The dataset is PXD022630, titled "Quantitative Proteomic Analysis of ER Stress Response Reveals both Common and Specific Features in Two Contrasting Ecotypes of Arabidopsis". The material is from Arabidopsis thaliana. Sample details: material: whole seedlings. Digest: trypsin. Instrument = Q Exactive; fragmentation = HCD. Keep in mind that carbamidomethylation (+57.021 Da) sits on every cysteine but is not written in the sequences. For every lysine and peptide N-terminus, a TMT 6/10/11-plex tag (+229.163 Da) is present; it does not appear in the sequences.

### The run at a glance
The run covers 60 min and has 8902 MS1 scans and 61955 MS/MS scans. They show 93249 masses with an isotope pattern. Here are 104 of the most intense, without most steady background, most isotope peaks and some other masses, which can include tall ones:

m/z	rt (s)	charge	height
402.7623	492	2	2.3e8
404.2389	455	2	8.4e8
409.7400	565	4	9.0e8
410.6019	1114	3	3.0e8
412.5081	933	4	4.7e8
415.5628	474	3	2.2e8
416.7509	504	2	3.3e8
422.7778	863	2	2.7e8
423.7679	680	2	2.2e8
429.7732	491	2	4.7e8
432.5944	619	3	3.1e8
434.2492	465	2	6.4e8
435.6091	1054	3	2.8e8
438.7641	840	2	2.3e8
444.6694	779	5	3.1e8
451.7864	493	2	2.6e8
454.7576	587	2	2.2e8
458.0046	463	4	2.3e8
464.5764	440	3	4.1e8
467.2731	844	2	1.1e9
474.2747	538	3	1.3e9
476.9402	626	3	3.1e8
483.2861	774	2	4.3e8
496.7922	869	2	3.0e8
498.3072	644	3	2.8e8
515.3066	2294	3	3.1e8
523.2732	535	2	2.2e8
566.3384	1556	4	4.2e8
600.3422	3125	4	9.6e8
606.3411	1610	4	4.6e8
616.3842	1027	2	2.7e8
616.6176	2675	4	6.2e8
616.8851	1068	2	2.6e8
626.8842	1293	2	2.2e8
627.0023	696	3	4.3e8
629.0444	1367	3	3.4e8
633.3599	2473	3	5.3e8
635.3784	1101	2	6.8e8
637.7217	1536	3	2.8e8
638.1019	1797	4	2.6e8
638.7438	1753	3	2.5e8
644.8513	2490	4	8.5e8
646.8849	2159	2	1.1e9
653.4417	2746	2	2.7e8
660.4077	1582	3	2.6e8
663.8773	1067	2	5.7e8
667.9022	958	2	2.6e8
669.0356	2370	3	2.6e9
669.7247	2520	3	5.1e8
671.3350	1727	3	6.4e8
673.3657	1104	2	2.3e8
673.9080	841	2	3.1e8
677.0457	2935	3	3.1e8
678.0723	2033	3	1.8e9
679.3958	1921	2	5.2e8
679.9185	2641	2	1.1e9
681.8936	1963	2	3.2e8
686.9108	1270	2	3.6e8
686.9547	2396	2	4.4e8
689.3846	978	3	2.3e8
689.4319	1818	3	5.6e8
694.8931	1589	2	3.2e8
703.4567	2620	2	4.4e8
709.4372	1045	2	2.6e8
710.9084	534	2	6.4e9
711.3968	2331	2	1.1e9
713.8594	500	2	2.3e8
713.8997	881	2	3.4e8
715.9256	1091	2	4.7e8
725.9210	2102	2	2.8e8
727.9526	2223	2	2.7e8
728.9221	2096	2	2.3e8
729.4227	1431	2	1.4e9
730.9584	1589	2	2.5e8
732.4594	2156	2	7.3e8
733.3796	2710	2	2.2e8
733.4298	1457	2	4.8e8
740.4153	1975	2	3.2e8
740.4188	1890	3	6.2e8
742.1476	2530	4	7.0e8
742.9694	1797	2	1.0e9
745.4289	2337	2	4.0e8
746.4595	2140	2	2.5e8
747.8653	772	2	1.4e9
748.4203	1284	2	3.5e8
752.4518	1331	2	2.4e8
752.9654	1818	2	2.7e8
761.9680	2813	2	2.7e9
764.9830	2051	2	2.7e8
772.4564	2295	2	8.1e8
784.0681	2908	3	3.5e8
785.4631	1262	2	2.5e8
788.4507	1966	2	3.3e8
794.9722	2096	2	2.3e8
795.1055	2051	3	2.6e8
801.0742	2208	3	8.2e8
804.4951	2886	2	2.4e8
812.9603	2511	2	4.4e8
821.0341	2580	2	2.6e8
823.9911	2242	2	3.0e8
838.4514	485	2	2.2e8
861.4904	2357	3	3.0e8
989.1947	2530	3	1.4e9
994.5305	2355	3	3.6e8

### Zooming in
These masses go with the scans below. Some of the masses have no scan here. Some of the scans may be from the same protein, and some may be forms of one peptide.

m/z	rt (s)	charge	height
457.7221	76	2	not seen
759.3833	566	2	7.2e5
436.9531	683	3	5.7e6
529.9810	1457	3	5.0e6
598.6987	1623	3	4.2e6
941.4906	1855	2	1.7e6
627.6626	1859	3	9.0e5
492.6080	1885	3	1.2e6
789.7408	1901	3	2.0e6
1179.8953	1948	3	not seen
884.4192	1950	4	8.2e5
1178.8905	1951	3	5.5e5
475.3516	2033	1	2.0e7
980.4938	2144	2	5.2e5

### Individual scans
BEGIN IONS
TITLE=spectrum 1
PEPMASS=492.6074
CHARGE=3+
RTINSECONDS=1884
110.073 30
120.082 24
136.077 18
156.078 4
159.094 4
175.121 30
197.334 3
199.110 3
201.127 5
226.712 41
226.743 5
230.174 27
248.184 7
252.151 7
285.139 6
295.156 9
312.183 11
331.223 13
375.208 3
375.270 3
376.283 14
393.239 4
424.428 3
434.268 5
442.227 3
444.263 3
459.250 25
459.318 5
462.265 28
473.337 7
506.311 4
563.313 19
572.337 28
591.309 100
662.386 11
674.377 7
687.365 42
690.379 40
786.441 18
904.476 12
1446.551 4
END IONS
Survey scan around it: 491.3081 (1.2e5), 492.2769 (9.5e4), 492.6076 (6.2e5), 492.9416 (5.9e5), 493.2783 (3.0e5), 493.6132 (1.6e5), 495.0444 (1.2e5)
Peak annotations: {"175.121": "y1+ +R", "312.183": "y2+ +H", "459.250": "y3+ +F", "572.337": "y4+ +L", "687.365": "y5+ +D", "786.441": "y6+ +V", "331.223": "b1+ +T", "462.265": "b2+ +M", "591.309": "b3+ +E", "690.379": "b4+ +V", "904.476": "b6+ +VD", "295.156": "y2-NH3+", "442.227": "y3-NH3+", "434.268": "a2+", "563.313": "a3+", "662.386": "a4+", "285.139": "int. FH", "110.073": "imm(H)", "120.082": "imm(F)", "230.174": "intact tag"}
Peptide candidates:
  TMEVVDLFHR (confidence 99%)

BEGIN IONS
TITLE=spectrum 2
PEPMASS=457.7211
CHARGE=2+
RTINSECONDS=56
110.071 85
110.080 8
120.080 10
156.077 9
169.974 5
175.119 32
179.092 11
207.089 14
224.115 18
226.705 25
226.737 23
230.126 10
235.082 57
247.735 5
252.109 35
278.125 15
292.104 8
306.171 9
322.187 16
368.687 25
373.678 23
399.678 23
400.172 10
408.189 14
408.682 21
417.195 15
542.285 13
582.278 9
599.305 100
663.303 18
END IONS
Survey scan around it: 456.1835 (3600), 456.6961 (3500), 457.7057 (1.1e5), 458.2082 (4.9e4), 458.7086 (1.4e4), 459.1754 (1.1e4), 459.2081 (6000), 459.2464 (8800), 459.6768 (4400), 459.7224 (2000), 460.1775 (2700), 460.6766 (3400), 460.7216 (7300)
Peak annotations: nothing assigned
Peptide candidates: not identified

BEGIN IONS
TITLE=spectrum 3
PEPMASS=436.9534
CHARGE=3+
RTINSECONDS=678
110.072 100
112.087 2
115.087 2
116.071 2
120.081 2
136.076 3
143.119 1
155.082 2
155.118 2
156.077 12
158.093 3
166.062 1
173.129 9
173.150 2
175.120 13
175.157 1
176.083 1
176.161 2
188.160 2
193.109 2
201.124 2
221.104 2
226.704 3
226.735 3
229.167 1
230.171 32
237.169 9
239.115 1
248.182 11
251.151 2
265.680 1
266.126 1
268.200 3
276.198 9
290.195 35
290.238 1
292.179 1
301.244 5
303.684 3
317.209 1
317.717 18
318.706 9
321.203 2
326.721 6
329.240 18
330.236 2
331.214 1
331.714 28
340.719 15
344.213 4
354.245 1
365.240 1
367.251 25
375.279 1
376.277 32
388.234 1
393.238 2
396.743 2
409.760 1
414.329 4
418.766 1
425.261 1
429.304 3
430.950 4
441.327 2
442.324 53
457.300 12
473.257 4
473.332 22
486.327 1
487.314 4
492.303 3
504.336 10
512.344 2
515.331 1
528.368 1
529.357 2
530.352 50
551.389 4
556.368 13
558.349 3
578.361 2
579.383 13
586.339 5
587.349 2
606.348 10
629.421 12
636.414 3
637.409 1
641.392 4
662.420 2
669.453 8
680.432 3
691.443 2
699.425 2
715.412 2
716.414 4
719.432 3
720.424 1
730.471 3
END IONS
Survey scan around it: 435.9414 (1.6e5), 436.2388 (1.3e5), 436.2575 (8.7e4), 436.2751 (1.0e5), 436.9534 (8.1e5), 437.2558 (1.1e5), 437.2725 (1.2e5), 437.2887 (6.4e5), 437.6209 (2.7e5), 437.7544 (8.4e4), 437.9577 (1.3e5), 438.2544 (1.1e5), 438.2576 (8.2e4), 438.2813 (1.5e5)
Peak annotations: {"376.277": "y1+ +K", "473.332": "y2+ +P", "237.169": "y2++", "530.352": "y3+ +G", "265.680": "y3++", "629.421": "y4+ +V", "730.471": "y5+ +T", "329.240": "b1+ +V", "442.324": "b2+ +I", "579.383": "b3+ +H", "290.195": "b3++", "680.432": "b4+ +T", "340.719": "b4++", "418.766": "b6++ +VG", "512.344": "y3-H2O+", "425.261": "y6-H2O++", "662.420": "b4-H2O+", "331.714": "b4-H2O++", "409.760": "b6-H2O++", "301.244": "a1+", "414.329": "a2+", "551.389": "a3+", "430.950": "precursor-H2O+++", "155.082": "int. GP", "173.129": "int. TV-CO", "201.124": "int. TV", "221.104": "int. HT-H2O", "239.115": "int. HT", "251.151": "int. IH", "110.072": "imm(H)", "230.171": "intact tag"}
Peptide candidates:
  VIHTVGPK (confidence 90%)

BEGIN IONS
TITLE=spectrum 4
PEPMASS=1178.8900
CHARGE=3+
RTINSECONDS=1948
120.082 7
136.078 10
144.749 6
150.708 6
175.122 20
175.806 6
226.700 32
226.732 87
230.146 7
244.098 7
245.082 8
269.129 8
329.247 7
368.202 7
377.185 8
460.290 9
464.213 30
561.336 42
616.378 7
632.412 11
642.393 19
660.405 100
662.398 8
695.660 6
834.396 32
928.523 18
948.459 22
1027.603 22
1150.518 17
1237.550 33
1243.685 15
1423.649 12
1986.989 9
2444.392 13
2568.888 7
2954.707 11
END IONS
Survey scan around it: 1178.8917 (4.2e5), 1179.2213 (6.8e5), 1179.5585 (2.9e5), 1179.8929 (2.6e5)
Peak annotations: {"175.122": "y1+ +R", "377.185": "y3+ +SD", "464.213": "y4+ +S", "834.396": "y8+", "948.459": "y9+ +N", "1150.518": "y11+ +SD", "1237.550": "y12+ +S", "1423.649": "y14+ +SV", "329.247": "b1+ +V", "460.290": "b2+ +M", "561.336": "b3+ +T", "660.405": "b4+ +V", "928.523": "b7+ +PGN", "1027.603": "b8+ +V", "1243.685": "b10+ +SE", "642.393": "b4-H2O+", "632.412": "a4+", "244.098": "int. DQ", "245.082": "int. DE", "269.129": "int. PGN", "368.202": "int. VPGN", "120.082": "imm(F)", "136.078": "imm(Y)"}
Peptide candidates:
  VMTVPGNVSEFDEDQAYSVSSDNPSSVSSDR (confidence 99%)

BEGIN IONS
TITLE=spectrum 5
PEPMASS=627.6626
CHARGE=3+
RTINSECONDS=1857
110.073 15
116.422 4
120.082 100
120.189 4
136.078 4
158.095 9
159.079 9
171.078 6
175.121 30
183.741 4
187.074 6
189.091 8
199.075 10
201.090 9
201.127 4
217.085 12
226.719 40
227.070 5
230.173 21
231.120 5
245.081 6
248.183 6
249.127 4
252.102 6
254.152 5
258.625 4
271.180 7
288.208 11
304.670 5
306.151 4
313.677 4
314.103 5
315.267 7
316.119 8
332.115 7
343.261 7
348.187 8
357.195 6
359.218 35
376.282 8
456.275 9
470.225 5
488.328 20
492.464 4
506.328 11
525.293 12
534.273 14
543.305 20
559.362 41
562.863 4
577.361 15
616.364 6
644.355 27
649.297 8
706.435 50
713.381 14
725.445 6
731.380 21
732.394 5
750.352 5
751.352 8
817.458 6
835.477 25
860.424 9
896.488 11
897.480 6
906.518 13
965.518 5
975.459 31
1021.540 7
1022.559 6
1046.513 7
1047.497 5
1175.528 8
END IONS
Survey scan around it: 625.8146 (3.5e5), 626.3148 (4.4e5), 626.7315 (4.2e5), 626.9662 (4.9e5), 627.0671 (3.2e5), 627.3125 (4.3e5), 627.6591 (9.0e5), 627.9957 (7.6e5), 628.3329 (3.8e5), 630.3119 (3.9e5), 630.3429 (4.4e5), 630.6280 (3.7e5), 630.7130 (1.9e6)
Peak annotations: {"175.121": "y1+ +R", "288.208": "y2+ +L", "488.328": "y4+ +SI", "559.362": "y5+ +A", "706.435": "y6+ +F", "835.477": "y7+ +E", "906.518": "y8+ +A", "1021.540": "y9+ +D", "359.218": "b1+ +E", "456.275": "b2+ +P", "543.305": "b3+ +S", "644.355": "b4+ +T", "731.380": "b5+ +S", "860.424": "b6+ +E", "975.459": "b7+ +D", "1046.513": "b8+ +A", "1175.528": "b9+ +E", "158.095": "y1-NH3+", "271.180": "y2-NH3+", "817.458": "y7-H2O+", "525.293": "b3-H2O+", "713.381": "b5-H2O+", "616.364": "a4+", "159.079": "int. AS", "171.078": "int. ST-H2O", "187.074": "int. DA", "189.091": "int. ST", "199.075": "int. SE-H2O", "201.090": "int. AE", "201.127": "int. SI", "217.085": "int. SE", "227.070": "int. ED-H2O", "245.081": "int. ED", "306.151": "int. FAS", "314.103": "int. SED-H2O", "316.119": "int. EDA", "332.115": "int. SED", "120.082": "imm(F)", "230.173": "intact tag", "732.394": "b5+ M+1", "1022.559": "y9+ M+1"}
Peptide candidates:
  EPSTSEDAEFASILR (confidence 99%)

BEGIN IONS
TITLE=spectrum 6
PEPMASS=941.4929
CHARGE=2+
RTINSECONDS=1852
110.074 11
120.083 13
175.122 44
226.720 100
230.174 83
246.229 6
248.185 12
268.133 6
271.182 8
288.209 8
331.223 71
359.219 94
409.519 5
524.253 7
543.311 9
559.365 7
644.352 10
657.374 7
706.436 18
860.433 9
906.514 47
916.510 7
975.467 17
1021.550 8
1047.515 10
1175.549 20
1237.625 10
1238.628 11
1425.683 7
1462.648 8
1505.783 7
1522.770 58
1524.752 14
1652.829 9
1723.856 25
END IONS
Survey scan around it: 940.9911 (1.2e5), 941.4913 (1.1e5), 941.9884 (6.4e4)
Peak annotations: {"175.122": "y1+ +R", "288.209": "y2+ +L", "559.365": "y5+ +ASI", "706.436": "y6+ +F", "906.514": "y8+ +AE", "1021.550": "y9+ +D", "1237.625": "y11+ +SE", "1522.770": "y14+ +PST", "359.219": "b1+ +E", "543.311": "b3+ +PS", "644.352": "b4+ +T", "860.433": "b6+ +SE", "975.467": "b7+ +D", "1175.549": "b9+ +AE", "271.182": "y2-NH3+", "331.223": "a1+", "120.083": "imm(F)", "230.174": "intact tag", "1238.628": "y11+ M+1"}
Peptide candidates:
  EPSTSEDAEFASILR via the M+1 peak (confidence 99%)

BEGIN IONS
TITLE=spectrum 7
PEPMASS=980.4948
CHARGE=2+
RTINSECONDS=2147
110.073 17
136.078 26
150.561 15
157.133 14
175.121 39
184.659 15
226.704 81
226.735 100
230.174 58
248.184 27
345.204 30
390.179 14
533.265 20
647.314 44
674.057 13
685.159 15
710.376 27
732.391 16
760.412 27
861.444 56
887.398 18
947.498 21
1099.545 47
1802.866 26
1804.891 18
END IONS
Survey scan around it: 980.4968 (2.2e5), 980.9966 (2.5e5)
Peak annotations: {"175.121": "y1+ +R", "710.376": "y5+", "1099.545": "y8+ +PYE", "345.204": "b1+ +D", "533.265": "b3+ +GM", "647.314": "b4+ +N", "760.412": "b5+ +L", "861.444": "b6+ +T", "136.078": "imm(Y)", "230.174": "intact tag"}
Peptide candidates:
  DGMNLTPYEYIVCR (confidence 99%)

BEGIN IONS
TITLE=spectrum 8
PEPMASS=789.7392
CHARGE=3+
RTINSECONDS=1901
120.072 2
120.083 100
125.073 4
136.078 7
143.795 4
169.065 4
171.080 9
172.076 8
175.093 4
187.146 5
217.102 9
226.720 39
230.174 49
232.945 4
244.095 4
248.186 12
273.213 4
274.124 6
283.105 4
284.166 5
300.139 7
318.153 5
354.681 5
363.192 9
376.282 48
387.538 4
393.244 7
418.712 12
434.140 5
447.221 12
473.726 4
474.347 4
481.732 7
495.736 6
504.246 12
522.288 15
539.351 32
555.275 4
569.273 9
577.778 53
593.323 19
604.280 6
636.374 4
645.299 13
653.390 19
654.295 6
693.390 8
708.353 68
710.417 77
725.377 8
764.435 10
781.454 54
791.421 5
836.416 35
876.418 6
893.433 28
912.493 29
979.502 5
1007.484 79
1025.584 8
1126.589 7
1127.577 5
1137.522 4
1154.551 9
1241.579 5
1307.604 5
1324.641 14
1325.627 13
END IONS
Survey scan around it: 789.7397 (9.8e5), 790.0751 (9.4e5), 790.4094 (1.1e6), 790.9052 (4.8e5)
Peak annotations: {"376.282": "y1+ +K", "539.351": "y2+ +Y", "653.390": "y3+ +N", "710.417": "y4+ +G", "781.454": "y5+ +A", "912.493": "y6+ +M", "1025.584": "y7+ +L", "393.244": "b1+ +Y", "522.288": "b2+ +E", "593.323": "b3+ +A", "708.353": "b4+ +D", "836.416": "b5+ +Q", "893.433": "b6+ +G", "1007.484": "b7+ +N", "1154.551": "b8+ +F", "1241.579": "b9+ +S", "636.374": "y3-NH3+", "693.390": "y4-NH3+", "764.435": "y5-NH3+", "876.418": "b6-NH3+", "1137.522": "b8-NH3+", "1324.641": "b10-H2O+", "1325.627": "b10-NH3+", "172.076": "int. GN", "244.095": "int. DQ", "300.139": "int. QGN", "120.083": "imm(F)", "136.078": "imm(Y)", "230.174": "intact tag"}
Peptide candidates:
  YEADQGNFSTLMAGNYK (confidence 99%)

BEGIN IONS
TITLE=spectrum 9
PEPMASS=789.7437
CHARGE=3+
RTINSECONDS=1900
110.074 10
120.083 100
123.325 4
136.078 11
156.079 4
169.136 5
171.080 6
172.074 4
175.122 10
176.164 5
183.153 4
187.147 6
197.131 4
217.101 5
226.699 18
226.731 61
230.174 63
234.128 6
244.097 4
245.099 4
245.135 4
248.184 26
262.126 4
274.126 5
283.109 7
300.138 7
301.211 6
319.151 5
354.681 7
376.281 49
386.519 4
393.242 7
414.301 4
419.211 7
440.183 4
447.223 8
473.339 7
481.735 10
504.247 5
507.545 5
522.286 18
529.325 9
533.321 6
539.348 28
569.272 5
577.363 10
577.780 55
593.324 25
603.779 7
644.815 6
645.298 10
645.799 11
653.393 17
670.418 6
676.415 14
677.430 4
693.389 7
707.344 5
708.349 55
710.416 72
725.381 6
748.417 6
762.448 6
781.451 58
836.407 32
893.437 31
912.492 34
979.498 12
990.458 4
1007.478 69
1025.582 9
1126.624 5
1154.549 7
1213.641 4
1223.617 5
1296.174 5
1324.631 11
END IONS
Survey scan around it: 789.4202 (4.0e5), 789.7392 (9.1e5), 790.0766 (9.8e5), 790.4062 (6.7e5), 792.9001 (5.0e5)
The same precursor as scan 8 and at about the same time. Recurring here: scan 8's b8+, y1+, y2+, y3+, y4+, y5+, y6+ and y7+.
Peak annotations: {"376.281": "y1+ +K", "539.348": "y2+ +Y", "653.393": "y3+ +N", "710.416": "y4+ +G", "781.451": "y5+ +A", "912.492": "y6+ +M", "1025.582": "y7+ +L", "1126.624": "y8+ +T", "393.242": "b1+ +Y", "522.286": "b2+ +E", "593.324": "b3+ +A", "708.349": "b4+ +D", "836.407": "b5+ +Q", "893.437": "b6+ +G", "1007.478": "b7+ +N", "1154.549": "b8+ +F", "693.389": "y4-NH3+", "990.458": "b7-NH3+", "1324.631": "b10-H2O+", "172.074": "int. GN", "234.128": "int. NF-CO", "244.097": "int. DQ", "245.135": "int. LM", "262.126": "int. NF", "300.138": "int. QGN", "319.151": "int. GNF", "120.083": "imm(F)", "136.078": "imm(Y)", "230.174": "intact tag"}
Peptide candidates:
  YEADQGNFSTLMAGNYK (confidence 99%)

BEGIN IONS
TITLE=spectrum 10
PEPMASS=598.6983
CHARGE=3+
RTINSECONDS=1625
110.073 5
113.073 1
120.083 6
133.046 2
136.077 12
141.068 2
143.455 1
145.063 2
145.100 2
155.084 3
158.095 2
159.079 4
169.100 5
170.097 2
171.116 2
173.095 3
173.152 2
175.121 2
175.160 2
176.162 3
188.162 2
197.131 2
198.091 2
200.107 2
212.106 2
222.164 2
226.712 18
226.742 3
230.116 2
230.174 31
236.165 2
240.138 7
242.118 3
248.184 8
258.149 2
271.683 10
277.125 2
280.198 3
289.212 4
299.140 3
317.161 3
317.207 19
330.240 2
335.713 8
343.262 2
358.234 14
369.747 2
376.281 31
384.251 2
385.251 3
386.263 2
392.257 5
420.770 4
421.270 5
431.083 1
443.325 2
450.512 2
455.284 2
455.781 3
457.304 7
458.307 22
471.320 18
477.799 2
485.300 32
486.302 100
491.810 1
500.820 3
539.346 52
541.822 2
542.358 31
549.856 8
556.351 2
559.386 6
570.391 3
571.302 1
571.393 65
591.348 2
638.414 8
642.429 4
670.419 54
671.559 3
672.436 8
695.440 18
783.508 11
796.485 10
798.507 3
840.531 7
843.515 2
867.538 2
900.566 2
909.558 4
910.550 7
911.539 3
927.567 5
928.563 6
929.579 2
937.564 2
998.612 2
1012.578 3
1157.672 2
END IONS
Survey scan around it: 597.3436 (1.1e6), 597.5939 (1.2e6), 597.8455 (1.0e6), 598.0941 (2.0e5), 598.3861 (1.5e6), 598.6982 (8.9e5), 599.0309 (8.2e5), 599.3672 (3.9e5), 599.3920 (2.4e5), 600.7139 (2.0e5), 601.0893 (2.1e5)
Peak annotations: {"376.281": "y1+ +K", "539.346": "y2+ +Y", "638.414": "y3+ +V", "695.440": "y4+ +G", "796.485": "y5+ +T", "867.538": "y6+ +A", "358.234": "b1+ +Q", "471.320": "b2+ +L", "542.358": "b3+ +A", "670.419": "b4+ +Q", "783.508": "b5+ +L", "840.531": "b6+ +G", "927.567": "b7+ +S", "998.612": "b8+ +A", "909.558": "b7-H2O+", "910.550": "b7-NH3+", "330.240": "a1+", "443.325": "a2+", "642.429": "a4+", "212.106": "int. ATG-H2O", "230.116": "int. ATG", "240.138": "int. LGS-H2O", "258.149": "int. LGS", "136.077": "imm(Y)", "230.174": "intact tag", "911.539": "b7-NH3+ M+1"}
Peptide candidates:
  QLAQLGSATGVYK (confidence 99%)

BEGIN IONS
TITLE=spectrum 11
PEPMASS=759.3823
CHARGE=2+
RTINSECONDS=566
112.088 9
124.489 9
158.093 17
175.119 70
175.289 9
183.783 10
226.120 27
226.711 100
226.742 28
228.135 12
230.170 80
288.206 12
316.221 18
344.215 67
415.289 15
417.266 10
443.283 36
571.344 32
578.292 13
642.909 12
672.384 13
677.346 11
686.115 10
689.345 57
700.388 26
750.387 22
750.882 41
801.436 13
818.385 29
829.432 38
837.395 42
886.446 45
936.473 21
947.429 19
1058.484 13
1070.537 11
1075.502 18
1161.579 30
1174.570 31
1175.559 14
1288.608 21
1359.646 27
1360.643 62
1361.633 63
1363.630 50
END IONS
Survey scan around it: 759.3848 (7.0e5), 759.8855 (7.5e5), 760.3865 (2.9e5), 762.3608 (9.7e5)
Peak annotations: {"175.119": "y1+ +R", "288.206": "y2+ +L", "689.345": "y6+", "818.385": "y7+ +E", "947.429": "y8+ +E", "1075.502": "y9+ +Q", "1174.570": "y10+ +V", "344.215": "b1+ +N", "443.283": "b2+ +V", "571.344": "b3+ +Q", "700.388": "b4+ +E", "829.432": "b5+ +E", "886.446": "b6+ +G", "1070.537": "b8+ +PS", "158.093": "y1-NH3+", "316.221": "a1+", "415.289": "a2+", "672.384": "a4+", "801.436": "a5+", "750.387": "precursor-H2O++", "750.882": "precursor-NH3++", "228.135": "int. VQ", "112.088": "imm(R-NH3)", "230.170": "intact tag", "1175.559": "y10+ M+1"}
Peptide candidates:
  NVQEEGPSCLR (confidence 90%)

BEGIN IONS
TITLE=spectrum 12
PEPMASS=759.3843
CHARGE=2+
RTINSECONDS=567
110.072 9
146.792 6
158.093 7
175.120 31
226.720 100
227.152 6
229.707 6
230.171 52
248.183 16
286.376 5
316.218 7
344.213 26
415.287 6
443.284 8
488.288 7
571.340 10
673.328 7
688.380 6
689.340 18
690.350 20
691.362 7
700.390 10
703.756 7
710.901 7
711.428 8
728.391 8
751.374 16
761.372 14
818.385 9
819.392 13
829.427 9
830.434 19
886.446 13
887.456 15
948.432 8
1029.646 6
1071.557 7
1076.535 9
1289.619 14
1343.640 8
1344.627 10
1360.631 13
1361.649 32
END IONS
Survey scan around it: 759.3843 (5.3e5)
The same precursor as scan 11 and at about the same time. The peaks in common include that scan's b2+, b3+, b4+, b5+, b6+, y1+, y6+ and y7+.
Peak annotations: {"175.120": "y1+ +R", "689.340": "y6+", "818.385": "y7+ +E", "344.213": "b1+ +N", "443.284": "b2+ +V", "571.340": "b3+ +Q", "700.390": "b4+ +E", "829.427": "b5+ +E", "886.446": "b6+ +G", "1343.640": "b10+", "158.093": "y1-NH3+", "316.218": "a1+", "415.287": "a2+", "230.171": "intact tag", "1344.627": "b10+ M+1"}
Peptide candidates:
  NVQEEGPSCLR (confidence 90%)

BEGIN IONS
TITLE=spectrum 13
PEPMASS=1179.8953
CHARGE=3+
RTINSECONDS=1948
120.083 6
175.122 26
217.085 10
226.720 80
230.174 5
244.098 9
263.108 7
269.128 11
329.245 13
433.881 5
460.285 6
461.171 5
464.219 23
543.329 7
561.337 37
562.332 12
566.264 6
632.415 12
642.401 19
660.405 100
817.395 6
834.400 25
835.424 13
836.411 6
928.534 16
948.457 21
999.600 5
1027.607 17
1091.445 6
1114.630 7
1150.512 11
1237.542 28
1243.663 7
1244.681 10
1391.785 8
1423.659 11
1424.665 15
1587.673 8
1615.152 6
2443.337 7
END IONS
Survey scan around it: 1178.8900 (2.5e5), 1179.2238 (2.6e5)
Peak annotations: {"175.122": "y1+ +R", "464.219": "y4+ +SSD", "834.400": "y8+", "948.457": "y9+ +N", "1150.512": "y11+ +SD", "1237.542": "y12+ +S", "1423.659": "y14+ +SV", "329.245": "b1+ +V", "460.285": "b2+ +M", "561.337": "b3+ +T", "660.405": "b4+ +V", "928.534": "b7+ +PGN", "1027.607": "b8+ +V", "1114.630": "b9+ +S", "1243.663": "b10+ +E", "817.395": "y8-NH3+", "543.329": "b3-H2O+", "642.401": "b4-H2O+", "632.415": "a4+", "999.600": "a8+", "217.085": "int. SE", "244.098": "int. DQ", "263.108": "int. FD", "269.128": "int. PGN", "120.083": "imm(F)", "230.174": "intact tag", "562.332": "b3+ M+1", "1244.681": "b10+ M+1", "1424.665": "y14+ M+1"}
Peptide candidates:
  VMTVPGNVSEFDEDQAYSVSSDNPSSVSSDR via the M+3 peak (confidence 98%)

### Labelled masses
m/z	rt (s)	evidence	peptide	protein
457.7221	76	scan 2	unlabelled	-
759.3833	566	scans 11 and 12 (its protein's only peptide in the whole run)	NVQEEGPSCLR	MNU2 (rests on one peptide)
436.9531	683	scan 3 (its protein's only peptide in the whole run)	VIHTVGPK	Appr-1-p processing enzyme family protein (Q94JV1) (rests on one peptide)
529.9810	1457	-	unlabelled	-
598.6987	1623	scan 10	QLAQLGSATGVYK	TOPTELOMERE.1
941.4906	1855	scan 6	EPSTSEDAEFASILR via the M+1 peak	TOPTELOMERE.1
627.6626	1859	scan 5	EPSTSEDAEFASILR	TOPTELOMERE.1
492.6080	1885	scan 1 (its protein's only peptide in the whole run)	TMEVVDLFHR	At3g15140 (rests on one peptide)
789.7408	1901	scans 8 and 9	YEADQGNFSTLMAGNYK	TOPTELOMERE.1
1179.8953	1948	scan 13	VMTVPGNVSEFDEDQAYSVSSDNPSSVSSDR via the M+3 peak	TPS7
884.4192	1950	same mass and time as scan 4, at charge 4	VMTVPGNVSEFDEDQAYSVSSDNPSSVSSDR	TPS7
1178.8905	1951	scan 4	VMTVPGNVSEFDEDQAYSVSSDNPSSVSSDR	TPS7
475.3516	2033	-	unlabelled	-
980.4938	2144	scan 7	DGMNLTPYEYIVCR	TPS7

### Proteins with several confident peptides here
- Scans 4, 7 and 13: 2 peptides of Probable alpha,alpha-trehalose-phosphate synthase [UDP-forming] 7 (TPS7, Q9LMI0). These scans cover residues 30-60 and 439-452 of its 851 residues.
- Scans 5, 6, 8, 9 and 10: 3 peptides of Retinal-binding protein (TOPTELOMERE.1, F4K7W6). These scans cover residues 99-113, 196-208 and 427-443 of its 479 residues.